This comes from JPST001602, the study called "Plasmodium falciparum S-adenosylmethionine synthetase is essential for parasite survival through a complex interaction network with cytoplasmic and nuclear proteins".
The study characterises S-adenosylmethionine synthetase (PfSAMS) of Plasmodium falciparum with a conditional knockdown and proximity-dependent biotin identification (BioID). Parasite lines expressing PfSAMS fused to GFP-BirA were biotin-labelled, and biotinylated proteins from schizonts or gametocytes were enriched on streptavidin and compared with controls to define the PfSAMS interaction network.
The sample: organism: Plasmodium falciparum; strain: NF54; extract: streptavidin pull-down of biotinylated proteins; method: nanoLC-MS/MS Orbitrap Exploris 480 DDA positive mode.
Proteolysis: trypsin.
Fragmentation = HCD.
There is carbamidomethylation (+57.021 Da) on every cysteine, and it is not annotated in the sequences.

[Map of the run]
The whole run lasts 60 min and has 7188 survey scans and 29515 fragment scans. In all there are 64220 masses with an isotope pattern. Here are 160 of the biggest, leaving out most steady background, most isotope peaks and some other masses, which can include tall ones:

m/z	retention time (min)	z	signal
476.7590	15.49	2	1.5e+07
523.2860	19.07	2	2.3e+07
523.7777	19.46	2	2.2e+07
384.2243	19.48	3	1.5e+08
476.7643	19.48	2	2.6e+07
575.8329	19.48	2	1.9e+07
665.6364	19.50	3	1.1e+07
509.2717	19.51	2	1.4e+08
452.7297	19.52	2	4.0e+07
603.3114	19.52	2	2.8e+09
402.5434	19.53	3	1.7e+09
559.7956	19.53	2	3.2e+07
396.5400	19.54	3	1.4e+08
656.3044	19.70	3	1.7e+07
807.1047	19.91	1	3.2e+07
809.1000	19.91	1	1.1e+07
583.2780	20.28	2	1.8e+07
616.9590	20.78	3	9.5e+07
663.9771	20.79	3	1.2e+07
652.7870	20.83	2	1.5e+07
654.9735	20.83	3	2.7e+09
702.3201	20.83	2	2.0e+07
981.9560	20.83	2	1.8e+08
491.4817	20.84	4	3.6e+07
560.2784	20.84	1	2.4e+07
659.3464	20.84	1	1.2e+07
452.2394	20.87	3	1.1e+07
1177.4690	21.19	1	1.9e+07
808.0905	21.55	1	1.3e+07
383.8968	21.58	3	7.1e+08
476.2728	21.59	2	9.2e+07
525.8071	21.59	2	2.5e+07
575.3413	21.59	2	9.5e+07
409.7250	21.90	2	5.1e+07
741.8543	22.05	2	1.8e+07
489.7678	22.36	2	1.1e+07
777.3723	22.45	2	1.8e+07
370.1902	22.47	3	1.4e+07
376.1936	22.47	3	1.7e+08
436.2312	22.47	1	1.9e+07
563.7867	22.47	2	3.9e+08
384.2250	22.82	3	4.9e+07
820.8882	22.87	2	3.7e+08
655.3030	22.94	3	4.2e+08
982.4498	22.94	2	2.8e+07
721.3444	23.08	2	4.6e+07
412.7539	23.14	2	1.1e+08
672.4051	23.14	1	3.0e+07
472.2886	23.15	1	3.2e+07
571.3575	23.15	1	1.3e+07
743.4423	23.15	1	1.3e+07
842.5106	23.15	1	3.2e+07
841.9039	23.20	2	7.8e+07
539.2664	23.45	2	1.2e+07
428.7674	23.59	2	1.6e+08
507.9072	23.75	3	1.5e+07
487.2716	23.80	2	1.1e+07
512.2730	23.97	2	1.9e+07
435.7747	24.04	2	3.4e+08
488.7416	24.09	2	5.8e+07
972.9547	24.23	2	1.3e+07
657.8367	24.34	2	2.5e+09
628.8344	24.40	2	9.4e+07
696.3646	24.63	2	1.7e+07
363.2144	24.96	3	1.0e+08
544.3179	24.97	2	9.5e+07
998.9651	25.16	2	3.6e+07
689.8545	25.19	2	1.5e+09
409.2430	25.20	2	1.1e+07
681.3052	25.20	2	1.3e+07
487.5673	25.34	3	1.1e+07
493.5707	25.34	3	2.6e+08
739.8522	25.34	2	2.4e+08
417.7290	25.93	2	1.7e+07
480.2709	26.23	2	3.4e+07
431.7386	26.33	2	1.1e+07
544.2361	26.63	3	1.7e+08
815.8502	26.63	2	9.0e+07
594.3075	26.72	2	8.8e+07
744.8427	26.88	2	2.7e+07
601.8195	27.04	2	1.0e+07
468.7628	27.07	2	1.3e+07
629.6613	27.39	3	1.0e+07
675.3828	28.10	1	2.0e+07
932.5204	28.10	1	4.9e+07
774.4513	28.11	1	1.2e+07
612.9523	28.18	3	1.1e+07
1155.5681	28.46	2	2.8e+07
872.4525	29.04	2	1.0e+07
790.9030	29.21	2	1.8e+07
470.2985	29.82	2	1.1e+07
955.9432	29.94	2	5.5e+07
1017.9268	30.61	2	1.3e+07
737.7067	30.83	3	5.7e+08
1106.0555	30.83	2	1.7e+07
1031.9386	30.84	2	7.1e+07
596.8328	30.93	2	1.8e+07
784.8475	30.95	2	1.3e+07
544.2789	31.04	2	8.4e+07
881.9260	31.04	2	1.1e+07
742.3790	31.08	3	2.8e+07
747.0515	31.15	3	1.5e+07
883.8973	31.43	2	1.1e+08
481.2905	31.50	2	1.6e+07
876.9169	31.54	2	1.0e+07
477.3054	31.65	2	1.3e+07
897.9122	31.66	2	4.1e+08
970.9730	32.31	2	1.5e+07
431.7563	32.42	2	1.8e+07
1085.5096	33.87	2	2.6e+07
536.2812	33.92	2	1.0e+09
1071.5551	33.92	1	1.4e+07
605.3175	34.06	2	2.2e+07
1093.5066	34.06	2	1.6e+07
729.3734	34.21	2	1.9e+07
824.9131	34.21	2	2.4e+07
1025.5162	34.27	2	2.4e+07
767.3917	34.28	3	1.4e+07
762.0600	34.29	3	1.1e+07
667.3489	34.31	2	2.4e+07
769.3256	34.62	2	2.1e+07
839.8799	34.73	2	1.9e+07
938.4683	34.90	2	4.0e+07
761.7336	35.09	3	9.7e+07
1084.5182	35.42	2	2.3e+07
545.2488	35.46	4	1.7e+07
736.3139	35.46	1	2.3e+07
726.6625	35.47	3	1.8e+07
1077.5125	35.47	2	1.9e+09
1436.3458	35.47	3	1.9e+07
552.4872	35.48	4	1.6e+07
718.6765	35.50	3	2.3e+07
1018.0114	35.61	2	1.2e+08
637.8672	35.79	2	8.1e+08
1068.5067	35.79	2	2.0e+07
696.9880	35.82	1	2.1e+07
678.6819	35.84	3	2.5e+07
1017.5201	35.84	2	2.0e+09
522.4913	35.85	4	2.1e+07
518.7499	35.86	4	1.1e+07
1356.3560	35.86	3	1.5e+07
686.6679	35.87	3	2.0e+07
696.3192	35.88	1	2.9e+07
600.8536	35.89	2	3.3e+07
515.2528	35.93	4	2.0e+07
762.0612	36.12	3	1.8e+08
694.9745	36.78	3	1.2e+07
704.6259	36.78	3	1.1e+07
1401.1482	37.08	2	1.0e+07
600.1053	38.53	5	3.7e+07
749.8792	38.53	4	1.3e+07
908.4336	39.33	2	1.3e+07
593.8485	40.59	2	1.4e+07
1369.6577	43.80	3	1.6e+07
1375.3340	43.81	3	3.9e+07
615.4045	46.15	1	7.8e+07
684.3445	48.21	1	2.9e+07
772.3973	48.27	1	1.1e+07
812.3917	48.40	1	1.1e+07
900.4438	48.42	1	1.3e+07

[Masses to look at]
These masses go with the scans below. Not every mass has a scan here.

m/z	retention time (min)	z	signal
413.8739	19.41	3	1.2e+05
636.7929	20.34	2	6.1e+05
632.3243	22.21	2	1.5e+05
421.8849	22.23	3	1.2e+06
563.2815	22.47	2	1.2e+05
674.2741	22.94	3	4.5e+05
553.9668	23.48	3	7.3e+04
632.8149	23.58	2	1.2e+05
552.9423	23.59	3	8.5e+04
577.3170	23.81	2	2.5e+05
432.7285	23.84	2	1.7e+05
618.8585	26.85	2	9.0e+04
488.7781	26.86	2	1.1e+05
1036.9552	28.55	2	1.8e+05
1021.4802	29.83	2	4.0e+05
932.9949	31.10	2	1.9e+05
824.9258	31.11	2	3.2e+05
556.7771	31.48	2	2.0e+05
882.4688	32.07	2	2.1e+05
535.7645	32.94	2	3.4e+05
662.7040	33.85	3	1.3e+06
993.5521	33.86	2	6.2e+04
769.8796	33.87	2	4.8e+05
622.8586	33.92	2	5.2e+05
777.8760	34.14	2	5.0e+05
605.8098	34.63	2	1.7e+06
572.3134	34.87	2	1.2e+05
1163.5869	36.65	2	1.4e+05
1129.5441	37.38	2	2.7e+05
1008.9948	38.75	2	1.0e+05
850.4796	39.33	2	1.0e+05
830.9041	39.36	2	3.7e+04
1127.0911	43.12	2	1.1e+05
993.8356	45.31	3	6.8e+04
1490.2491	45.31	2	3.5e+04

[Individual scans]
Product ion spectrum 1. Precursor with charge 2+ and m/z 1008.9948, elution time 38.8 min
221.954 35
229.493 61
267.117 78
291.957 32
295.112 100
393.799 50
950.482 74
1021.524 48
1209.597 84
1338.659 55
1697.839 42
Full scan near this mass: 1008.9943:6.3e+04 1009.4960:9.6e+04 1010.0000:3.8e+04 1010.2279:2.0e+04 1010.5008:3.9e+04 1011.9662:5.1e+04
Peak identities: 950.482 y9, 1021.524 y10, 1209.597 y12, 1338.659 y13, 295.112 b2, 267.117 a2
Best match: YMIATVEGMAFAGSNDVLK
Assignment confidence: 0.90

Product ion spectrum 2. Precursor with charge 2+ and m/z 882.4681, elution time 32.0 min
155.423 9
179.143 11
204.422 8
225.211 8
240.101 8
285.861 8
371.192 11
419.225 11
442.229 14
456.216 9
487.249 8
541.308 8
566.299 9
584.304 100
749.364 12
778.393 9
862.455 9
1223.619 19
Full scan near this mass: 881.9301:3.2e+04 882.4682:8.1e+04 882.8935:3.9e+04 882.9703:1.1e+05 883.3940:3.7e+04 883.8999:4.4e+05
Peak identities: 487.249 y4, 584.304 y5, 1223.619 y10, 371.192 b3, 442.229 b4, 566.299 y5-H2O
Best match: IEQAVYSIYLPPENK
Assignment confidence: 0.90

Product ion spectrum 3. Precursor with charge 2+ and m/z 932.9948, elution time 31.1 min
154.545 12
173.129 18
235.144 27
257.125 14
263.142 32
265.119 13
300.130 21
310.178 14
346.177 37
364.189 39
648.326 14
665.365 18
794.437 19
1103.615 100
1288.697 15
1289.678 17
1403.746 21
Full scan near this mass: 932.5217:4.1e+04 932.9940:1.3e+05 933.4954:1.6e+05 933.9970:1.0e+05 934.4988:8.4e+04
Peak identities: 310.178 y2, 665.365 y5, 1103.615 y9, 1288.697 y11, 263.142 b2, 364.189 b3, 346.177 b3-H2O, 235.144 a2, 257.125 internal QQ, 265.119 internal YT, 300.130 internal NGQ
Best match: VYTVNGQPDIIQQVYK
Assignment confidence: 0.90

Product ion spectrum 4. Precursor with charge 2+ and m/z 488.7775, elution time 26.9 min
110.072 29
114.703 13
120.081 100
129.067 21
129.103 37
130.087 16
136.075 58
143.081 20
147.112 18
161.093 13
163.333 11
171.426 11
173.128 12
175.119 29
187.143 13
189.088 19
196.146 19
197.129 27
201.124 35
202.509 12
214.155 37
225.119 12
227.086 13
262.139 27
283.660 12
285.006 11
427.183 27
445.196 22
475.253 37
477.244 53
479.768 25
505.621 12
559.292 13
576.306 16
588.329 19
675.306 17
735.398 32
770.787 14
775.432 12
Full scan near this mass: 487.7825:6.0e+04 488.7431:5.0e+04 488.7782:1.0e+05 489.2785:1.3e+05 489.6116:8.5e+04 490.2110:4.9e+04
Peak identities: 147.112 y1, 262.139 y2, 475.253 y5, 588.329 y6, 735.398 y7, 129.103 y1-H2O, 130.087 y1-NH3, 225.119 b2-NH3, 214.155 a2, 479.768 precursor-H2O^2+, 120.081 immonium F
Best match: QIFLGGVDK
Assignment confidence: 0.90

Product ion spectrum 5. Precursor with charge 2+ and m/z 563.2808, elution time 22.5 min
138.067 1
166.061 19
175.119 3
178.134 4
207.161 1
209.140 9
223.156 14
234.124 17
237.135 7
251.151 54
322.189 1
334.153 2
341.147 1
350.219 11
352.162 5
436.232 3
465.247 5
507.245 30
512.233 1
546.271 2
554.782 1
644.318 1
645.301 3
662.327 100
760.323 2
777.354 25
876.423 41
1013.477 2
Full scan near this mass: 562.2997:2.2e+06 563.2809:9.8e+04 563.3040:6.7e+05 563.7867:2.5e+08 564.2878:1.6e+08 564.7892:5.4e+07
Peak identities: none
Best match: no confident match
Several fragments fit a peptide of similar m/z: LHVDPENFR [z=2] - 175.119 y1, 251.151 b2, 322.189 y2, 350.219 b3, 436.232 y3, 465.247 b4, 662.327 y5, 777.354 y6, 876.423 y7, 1013.477 y8

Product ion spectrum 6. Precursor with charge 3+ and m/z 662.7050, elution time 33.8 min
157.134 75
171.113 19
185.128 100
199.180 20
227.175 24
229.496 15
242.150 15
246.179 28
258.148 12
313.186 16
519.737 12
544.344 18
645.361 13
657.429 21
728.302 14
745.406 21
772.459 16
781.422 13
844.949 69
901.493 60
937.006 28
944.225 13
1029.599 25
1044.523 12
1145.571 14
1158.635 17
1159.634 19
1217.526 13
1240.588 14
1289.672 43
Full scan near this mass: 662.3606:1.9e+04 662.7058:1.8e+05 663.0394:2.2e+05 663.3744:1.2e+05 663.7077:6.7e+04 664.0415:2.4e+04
Peak identities: 246.179 y2, 544.344 y5, 657.429 y6, 772.459 y7, 901.493 y8, 1029.599 y9, 1158.635 y10, 1289.672 y11, 745.406 y13^2+, 844.949 y16^2+, 937.006 y18^2+, 185.128 b2, 157.134 a2, 171.113 internal IG, 242.150 internal QI, 313.186 internal AIGA, 1159.634 y10 iso1
Best match: IAIGAASIMEKEDIGQIVK
Assignment confidence: 0.99

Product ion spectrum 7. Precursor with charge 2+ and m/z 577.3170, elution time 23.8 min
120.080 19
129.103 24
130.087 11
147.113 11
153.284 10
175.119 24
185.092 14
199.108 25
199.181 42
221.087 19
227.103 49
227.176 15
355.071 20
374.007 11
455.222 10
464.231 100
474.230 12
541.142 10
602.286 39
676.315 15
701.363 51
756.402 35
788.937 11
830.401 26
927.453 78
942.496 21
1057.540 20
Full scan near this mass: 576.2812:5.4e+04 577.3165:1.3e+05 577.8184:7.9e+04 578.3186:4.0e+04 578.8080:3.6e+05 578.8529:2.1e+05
Peak identities: 175.119 y1, 474.230 y4, 602.286 y5, 701.363 y6, 830.401 y7, 927.453 y8, 464.231 y8^2+, 227.176 b2, 455.222 y8-H2O^2+, 199.181 a2, 185.092 internal SP, 199.108 internal PE-CO, 227.103 internal PE
Best match: LLPEVQSPDR
Assignment confidence: 0.99

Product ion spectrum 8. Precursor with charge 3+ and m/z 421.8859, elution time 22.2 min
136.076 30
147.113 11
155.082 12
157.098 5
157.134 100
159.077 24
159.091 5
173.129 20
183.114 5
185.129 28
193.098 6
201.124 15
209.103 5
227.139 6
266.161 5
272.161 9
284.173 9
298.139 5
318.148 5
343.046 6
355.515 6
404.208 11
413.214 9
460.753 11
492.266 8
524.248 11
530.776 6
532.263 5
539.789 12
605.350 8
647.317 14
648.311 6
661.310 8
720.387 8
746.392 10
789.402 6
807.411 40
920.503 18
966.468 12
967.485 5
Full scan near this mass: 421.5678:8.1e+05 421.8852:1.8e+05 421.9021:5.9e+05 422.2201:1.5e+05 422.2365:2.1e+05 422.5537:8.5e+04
Peak identities: 147.113 y1, 413.214 y3, 647.317 y5, 746.392 y6, 966.468 y8, 532.263 y9^2+, 201.124 b2, 183.114 b2-H2O, 173.129 a2, 318.148 internal PGY, 136.076 immonium Y
Best match: ISPGYVSFHEK
Assignment confidence: 0.95

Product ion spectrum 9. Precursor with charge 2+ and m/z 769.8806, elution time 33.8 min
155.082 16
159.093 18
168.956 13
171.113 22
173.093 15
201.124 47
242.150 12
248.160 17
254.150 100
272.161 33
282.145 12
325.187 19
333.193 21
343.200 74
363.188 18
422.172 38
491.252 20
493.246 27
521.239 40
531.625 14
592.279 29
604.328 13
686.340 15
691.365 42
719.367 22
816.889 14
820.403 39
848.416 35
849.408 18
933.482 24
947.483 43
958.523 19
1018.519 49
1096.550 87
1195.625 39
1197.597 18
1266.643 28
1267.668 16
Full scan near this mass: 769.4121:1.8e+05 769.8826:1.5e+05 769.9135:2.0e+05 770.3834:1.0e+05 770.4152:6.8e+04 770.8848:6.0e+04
Peak identities: 333.193 y2, 719.367 y5, 848.416 y6, 947.483 y7, 1018.519 y8, 422.172 b3, 521.239 b4, 592.279 b5, 493.246 a4, 159.093 immonium W
Best match: (pyro)-QFYVAVEKEEWK
Assignment confidence: 0.99
Probable second peptide in the scan: ATVAVYLESLQDTK [z=2] - 173.093 b2, 248.160 y2, 272.161 b3, 343.200 b4, 363.188 y3, 604.328 y5, 691.365 y6, 820.403 y7, 1096.550 y9, 1195.625 y10

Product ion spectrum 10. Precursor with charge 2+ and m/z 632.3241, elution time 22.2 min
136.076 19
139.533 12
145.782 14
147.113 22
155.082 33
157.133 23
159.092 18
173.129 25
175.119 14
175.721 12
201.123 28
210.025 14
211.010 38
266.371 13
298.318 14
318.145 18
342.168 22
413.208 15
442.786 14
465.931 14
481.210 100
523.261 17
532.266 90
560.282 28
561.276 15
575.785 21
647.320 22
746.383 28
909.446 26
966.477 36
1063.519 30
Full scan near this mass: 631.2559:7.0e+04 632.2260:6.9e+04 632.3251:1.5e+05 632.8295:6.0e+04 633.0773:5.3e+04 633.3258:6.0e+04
The same neutral mass as scan 8, at another charge and at about the same time. Shared peaks include that scan's b2, y1, y5, y6, y8 and y9^2+.
Peak identities: 147.113 y1, 560.282 y4, 647.320 y5, 746.383 y6, 909.446 y7, 966.477 y8, 1063.519 y9, 532.266 y9^2+, 575.785 y10^2+, 201.123 b2, 523.261 y9-H2O^2+, 173.129 a2, 155.082 internal PG, 318.145 internal PGY, 136.076 immonium Y
Best match: ISPGYVSFHEK
Assignment confidence: 0.99

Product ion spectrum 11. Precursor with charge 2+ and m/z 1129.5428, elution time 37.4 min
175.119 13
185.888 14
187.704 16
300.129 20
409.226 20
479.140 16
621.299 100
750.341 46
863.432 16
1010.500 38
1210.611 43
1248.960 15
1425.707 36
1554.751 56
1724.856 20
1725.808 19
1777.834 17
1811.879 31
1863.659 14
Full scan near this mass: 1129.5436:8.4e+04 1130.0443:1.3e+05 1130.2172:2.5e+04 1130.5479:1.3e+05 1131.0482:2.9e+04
Peak identities: 175.119 y1, 409.226 y3, 621.299 y5, 750.341 y6, 863.432 y7, 1010.500 y8, 1210.611 y10, 1425.707 y12, 1554.751 y13, 1724.856 y15, 1811.879 y16, 300.129 b3
Best match: GQNFSGIESQSLFIEPDFSR
Assignment confidence: 0.99

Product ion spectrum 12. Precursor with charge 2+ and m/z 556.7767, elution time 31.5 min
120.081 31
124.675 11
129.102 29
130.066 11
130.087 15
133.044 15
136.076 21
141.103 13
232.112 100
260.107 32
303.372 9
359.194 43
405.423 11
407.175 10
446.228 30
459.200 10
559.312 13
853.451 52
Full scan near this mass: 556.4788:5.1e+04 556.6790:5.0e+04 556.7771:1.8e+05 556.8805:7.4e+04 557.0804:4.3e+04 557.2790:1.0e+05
Peak identities: 359.194 y3, 446.228 y4, 559.312 y5, 853.451 y7, 260.107 b2, 407.175 b3, 129.102 y1-H2O, 130.087 y1-NH3, 133.044 a1, 232.112 a2, 120.081 immonium F
Best match: CVFFISPDK
Assignment confidence: 0.99

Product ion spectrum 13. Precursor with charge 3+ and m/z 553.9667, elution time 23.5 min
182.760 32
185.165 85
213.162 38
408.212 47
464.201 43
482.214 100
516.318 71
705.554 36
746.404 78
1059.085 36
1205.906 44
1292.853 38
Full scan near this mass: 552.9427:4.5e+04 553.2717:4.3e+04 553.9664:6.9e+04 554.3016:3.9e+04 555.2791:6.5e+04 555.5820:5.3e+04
Peak identities: 516.318 y4, 746.404 y6, 213.162 b2, 408.212 b7^2+, 185.165 a2
Best match: IVEKEESVTEEIVR
Assignment confidence: 0.90

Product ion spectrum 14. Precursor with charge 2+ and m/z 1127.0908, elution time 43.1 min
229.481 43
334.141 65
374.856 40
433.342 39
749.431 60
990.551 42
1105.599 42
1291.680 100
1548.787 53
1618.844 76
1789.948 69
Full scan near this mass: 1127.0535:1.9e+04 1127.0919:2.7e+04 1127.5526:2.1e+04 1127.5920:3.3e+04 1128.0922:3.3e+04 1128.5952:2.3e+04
Peak identities: 749.431 y6, 1105.599 y9, 1291.680 y10, 1618.844 y13, 334.141 b3-H2O
Best match: YSTIGLAQQWDQLYQLGLR
Assignment confidence: 0.60
Other possibilities: another sequence or form (confidence 0.40)

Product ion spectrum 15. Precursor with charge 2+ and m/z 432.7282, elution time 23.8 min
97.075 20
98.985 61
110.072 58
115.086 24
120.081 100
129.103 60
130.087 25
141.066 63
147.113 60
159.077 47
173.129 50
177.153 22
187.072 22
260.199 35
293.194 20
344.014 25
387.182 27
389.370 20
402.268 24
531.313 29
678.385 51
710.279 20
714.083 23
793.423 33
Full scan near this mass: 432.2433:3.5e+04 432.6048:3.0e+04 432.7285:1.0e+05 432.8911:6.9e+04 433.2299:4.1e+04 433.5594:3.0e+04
Peak identities: 147.113 y1, 260.199 y2, 402.268 y4, 531.313 y5, 678.385 y6, 793.423 y7, 187.072 b2, 129.103 y1-H2O, 130.087 y1-NH3, 159.077 a2, 120.081 immonium F
Best match: ADFEAALK
Assignment confidence: 0.99

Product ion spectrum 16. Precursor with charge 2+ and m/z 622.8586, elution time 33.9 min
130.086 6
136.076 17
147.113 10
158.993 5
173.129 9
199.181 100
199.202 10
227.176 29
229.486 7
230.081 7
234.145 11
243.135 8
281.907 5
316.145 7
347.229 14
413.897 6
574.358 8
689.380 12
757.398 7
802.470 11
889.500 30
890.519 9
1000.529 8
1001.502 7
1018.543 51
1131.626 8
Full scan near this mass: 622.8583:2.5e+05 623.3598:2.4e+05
Peak identities: 147.113 y1, 234.145 y2, 347.229 y3, 574.358 y5, 689.380 y6, 802.470 y7, 889.500 y8, 1018.543 y9, 1131.626 y10, 227.176 b2, 130.086 y1-NH3, 1000.529 y9-H2O, 199.181 a2, 243.135 internal IE
Best match: LIESIDNILSK
Assignment confidence: 0.99

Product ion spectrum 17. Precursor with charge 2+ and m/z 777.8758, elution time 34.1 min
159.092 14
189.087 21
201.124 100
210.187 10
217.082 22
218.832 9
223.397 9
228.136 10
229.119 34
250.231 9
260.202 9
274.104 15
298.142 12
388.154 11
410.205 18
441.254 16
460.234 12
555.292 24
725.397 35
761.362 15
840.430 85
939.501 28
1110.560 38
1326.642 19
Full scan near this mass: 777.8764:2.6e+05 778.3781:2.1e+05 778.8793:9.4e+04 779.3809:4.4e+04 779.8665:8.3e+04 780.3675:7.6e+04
Peak identities: 441.254 y3, 555.292 y4, 725.397 y6, 840.430 y7, 939.501 y8, 1110.560 y10, 1326.642 y12, 229.119 b2, 298.142 b3-H2O, 201.124 a2, 189.087 internal SE-CO, 217.082 internal SE, 228.136 internal IN, 274.104 internal SEG
Best match: DISEGNVN(deam)GINFFK
Assignment confidence: 0.99

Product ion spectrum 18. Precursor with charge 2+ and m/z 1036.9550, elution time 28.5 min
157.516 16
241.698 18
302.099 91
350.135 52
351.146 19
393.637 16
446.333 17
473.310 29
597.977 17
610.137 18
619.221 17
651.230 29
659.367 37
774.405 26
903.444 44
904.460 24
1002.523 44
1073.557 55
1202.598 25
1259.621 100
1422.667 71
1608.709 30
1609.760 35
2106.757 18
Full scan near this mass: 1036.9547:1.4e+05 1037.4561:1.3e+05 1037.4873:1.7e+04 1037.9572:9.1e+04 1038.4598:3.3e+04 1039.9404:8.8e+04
Peak identities: 473.310 y4, 659.367 y6, 774.405 y7, 903.444 y8, 1002.523 y9, 1073.557 y10, 1202.598 y11, 1259.621 y12, 1422.667 y13, 302.099 b3, 651.230 b6, 350.135 internal GEY
Best match: DGEYGEYGEAVEDGENVIK
Assignment confidence: 0.99

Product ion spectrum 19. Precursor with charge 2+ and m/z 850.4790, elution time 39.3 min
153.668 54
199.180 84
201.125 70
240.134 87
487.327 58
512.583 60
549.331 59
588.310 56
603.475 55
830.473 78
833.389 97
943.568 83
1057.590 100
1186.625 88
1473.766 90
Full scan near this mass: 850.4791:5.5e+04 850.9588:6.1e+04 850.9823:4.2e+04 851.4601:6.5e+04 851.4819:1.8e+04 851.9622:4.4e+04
Peak identities: 487.327 y4, 830.473 y7, 1057.590 y9, 1186.625 y10, 1473.766 y13, 199.180 a2, 201.125 internal LS
Best match: LLSSLENIEVDNILK
Assignment confidence: 0.90

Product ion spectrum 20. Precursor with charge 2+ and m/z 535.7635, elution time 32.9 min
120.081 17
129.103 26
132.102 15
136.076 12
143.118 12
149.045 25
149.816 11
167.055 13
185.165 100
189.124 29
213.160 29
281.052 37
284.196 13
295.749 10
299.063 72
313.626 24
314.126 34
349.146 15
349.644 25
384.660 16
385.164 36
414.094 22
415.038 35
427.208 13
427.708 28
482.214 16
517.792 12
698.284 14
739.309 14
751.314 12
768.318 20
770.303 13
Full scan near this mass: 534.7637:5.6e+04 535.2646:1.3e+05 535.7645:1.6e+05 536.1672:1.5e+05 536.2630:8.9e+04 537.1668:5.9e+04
Peak identities: none
Best match: no reliable match

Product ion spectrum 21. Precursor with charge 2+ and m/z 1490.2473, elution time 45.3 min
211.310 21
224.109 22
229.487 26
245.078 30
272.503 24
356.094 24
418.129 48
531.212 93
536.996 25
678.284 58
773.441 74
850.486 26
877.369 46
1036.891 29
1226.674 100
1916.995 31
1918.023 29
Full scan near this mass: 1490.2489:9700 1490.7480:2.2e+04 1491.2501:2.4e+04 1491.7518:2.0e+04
Peak identities: 773.441 y7, 1226.674 y11, 1916.995 y17, 418.129 b3, 531.212 b4, 678.284 b5, 877.369 b7, 245.078 internal ED
Best match: (ac)-MEDLFQASVNYVNSLPNNKPLSVETK
Assignment confidence: 0.90

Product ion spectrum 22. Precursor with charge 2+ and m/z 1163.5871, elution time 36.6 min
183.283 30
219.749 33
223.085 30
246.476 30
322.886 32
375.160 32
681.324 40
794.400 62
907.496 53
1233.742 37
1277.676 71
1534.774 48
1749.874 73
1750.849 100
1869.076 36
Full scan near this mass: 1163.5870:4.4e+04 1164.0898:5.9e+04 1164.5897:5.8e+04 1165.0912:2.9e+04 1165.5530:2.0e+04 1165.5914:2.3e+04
Peak identities: 681.324 y5, 794.400 y6, 907.496 y7, 1277.676 y11, 1534.774 y13, 1749.874 y16
Best match: FSAASIGSAQEGAELLLQENYK
Assignment confidence: 0.90

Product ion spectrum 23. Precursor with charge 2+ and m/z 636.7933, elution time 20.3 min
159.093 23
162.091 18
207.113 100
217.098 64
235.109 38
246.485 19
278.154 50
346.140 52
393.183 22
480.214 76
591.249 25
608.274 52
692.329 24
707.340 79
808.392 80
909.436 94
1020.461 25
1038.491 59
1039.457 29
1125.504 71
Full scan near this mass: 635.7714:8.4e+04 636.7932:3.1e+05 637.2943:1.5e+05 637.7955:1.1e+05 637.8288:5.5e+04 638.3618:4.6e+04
Peak identities: 278.154 y2, 393.183 y3, 480.214 y4, 608.274 y5, 707.340 y6, 808.392 y7, 909.436 y8, 1038.491 y9, 1125.504 y10, 235.109 b2, 591.249 y5-NH3, 1020.461 y9-H2O, 217.098 b2-H2O, 346.140 b3-H2O, 207.113 a2
Best match: FSETTVQSDMK
Assignment confidence: 0.99

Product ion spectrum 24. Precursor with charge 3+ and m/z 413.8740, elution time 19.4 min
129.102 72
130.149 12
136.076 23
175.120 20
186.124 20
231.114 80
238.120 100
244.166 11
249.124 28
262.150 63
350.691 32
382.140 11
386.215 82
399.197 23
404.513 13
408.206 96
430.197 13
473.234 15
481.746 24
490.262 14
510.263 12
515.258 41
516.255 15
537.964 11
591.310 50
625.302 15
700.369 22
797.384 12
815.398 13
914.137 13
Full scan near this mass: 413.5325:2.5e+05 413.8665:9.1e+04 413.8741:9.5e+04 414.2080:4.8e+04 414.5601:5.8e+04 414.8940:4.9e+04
Peak identities: 175.120 y1, 262.150 y2, 186.124 b2, 815.398 b8, 408.206 b8^2+, 797.384 b8-H2O, 399.197 b8-H2O^2+, 136.076 immonium Y
Best match: KGDNTKNGYSR
Assignment confidence: 0.40
Other possibilities: another sequence or form (confidence 0.60)

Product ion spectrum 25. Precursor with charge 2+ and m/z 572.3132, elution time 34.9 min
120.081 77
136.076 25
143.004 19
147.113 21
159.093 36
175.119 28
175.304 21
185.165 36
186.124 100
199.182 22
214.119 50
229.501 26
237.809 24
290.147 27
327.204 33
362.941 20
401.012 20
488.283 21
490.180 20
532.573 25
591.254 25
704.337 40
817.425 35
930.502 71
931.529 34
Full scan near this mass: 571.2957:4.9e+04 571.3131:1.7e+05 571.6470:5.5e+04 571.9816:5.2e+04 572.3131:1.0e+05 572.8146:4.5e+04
Peak identities: 175.119 y1, 290.147 y2, 591.254 y4, 704.337 y5, 817.425 y6, 930.502 y7, 214.119 b2, 327.204 b3, 186.124 a2, 159.093 immonium W
Best match: NVLIIWDDR
Assignment confidence: 0.99

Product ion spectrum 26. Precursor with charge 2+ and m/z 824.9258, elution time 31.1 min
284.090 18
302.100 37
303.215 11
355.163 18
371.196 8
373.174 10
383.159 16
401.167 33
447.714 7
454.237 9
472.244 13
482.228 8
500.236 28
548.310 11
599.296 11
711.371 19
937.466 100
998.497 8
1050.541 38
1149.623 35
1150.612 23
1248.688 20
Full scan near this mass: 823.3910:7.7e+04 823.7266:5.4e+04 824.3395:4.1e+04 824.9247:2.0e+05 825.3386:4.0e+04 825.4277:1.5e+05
Peak identities: 548.310 y6, 711.371 y7, 937.466 y9, 1050.541 y10, 1149.623 y11, 1248.688 y12, 302.100 b3, 401.167 b4, 500.236 b5, 599.296 b6, 284.090 b3-H2O, 383.159 b4-H2O, 482.228 b5-H2O, 373.174 a4, 472.244 a5, 371.196 internal GDVV
Best match: EGDVVVLPEYGGSSLK
Assignment confidence: 0.90

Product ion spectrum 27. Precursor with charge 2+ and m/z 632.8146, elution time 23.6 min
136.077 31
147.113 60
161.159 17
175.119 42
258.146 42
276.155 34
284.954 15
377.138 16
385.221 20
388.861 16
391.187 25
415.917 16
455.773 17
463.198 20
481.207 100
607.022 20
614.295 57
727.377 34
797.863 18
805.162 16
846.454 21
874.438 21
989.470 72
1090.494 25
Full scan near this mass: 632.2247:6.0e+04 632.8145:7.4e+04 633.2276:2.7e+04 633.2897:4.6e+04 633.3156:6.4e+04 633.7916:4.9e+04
Peak identities: 147.113 y1, 276.155 y2, 391.187 y3, 385.221 b3, 614.295 b5, 727.377 b6, 874.438 b7, 989.470 b8, 258.146 y2-H2O, 1090.494 y9-H2O, 846.454 a7
Best match: RIDNDLFDEK
Assignment confidence: 0.99

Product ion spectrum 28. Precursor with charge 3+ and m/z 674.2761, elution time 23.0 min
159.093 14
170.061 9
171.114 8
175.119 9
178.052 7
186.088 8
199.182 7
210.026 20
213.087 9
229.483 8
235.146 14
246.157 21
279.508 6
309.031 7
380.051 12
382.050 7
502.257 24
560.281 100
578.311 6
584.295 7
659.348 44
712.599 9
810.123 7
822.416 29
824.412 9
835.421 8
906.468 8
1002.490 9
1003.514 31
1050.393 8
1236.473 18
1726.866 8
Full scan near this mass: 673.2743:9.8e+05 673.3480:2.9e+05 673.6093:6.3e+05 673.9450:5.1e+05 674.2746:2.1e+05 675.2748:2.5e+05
Peak identities: none
Best match: not identified

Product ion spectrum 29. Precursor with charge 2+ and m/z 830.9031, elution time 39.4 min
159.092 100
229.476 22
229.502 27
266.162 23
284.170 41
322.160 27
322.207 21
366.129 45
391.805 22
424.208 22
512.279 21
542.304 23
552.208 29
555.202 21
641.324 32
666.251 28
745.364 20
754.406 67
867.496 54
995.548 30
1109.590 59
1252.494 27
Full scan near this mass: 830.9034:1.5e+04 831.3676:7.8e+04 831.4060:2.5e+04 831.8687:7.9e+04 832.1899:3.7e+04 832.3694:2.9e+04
Peak identities: 284.170 y2, 512.279 y4, 641.324 y5, 754.406 y6, 867.496 y7, 995.548 y8, 1109.590 y9, 366.129 b3, 552.208 b4, 666.251 b5, 266.162 y2-H2O, 159.092 immonium W
Best match: SDYWNQLLEVEHK
Assignment confidence: 0.99

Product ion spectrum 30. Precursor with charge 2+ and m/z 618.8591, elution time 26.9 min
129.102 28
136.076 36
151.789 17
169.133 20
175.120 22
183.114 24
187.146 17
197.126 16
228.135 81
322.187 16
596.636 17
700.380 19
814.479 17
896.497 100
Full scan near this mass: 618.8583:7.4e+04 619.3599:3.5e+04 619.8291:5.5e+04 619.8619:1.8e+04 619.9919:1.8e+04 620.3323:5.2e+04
Peak identities: 175.120 y1, 700.380 y6, 896.497 y8, 228.135 b2
Best match: LNIPVSQVNPR
Assignment confidence: 0.90

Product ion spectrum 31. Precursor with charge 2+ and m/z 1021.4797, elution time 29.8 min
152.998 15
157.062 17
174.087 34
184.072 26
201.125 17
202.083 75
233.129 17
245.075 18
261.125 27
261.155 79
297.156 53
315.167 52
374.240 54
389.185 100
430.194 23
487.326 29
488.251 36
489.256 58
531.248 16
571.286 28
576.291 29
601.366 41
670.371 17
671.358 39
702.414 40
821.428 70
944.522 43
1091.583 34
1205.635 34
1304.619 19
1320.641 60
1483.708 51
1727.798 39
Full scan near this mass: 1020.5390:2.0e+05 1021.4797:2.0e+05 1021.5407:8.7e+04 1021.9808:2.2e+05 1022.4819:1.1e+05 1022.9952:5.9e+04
Peak identities: 261.155 y2, 374.240 y3, 487.326 y4, 601.366 y5, 702.414 y6, 944.522 y8, 1091.583 y9, 1205.635 y10, 1320.641 y11, 1483.708 y12, 1727.798 y14, 202.083 b2, 315.167 b3, 430.194 b4, 184.072 b2-H2O, 297.156 b3-H2O, 174.087 a2, 201.125 internal SI, 245.075 internal DE
Best match: NSIDEYDNFNQTNLLNK
Assignment confidence: 0.99

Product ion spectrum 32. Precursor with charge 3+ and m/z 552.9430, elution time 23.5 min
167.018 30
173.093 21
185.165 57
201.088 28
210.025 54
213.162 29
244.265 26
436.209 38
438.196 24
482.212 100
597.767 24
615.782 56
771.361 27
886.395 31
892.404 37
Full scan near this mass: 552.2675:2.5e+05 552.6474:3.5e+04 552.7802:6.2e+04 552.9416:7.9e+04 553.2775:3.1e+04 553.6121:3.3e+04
Peak identities: 771.361 y7, 886.395 y8, 615.782 y12^2+, 201.088 b2, 173.093 a2
Best match: EALLSSAVDHGSDEVK
Assignment confidence: 0.90

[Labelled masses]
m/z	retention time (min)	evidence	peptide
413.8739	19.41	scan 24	KGDNTKNGYSR (only a guess)
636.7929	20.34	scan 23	FSETTVQSDMK
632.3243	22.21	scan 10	ISPGYVSFHEK
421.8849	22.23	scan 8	ISPGYVSFHEK
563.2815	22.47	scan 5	unknown
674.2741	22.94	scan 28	unknown
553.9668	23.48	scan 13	IVEKEESVTEEIVR
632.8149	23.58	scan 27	RIDNDLFDEK
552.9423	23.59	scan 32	EALLSSAVDHGSDEVK
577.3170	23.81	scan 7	LLPEVQSPDR
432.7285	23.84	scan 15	ADFEAALK
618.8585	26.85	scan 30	LNIPVSQVNPR
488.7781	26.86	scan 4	QIFLGGVDK
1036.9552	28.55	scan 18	DGEYGEYGEAVEDGENVIK
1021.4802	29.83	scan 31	NSIDEYDNFNQTNLLNK
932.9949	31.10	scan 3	VYTVNGQPDIIQQVYK
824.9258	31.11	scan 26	EGDVVVLPEYGGSSLK
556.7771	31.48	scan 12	CVFFISPDK
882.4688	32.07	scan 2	IEQAVYSIYLPPENK
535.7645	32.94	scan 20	unknown
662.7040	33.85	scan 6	IAIGAASIMEKEDIGQIVK
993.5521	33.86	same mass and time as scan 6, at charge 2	IAIGAASIMEKEDIGQIVK
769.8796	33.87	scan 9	(pyro)-QFYVAVEKEEWK
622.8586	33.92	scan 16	LIESIDNILSK
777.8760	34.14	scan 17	DISEGNVN(deam)GINFFK
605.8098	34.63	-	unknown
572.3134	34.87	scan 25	NVLIIWDDR
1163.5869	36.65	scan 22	FSAASIGSAQEGAELLLQENYK
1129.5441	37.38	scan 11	GQNFSGIESQSLFIEPDFSR
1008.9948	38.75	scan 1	YMIATVEGMAFAGSNDVLK
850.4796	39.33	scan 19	LLSSLENIEVDNILK
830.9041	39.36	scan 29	SDYWNQLLEVEHK
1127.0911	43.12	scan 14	YSTIGLAQQWDQLYQLGLR (uncertain)
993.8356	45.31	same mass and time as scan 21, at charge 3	(ac)-MEDLFQASVNYVNSLPNNKPLSVETK
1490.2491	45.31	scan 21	(ac)-MEDLFQASVNYVNSLPNNKPLSVETK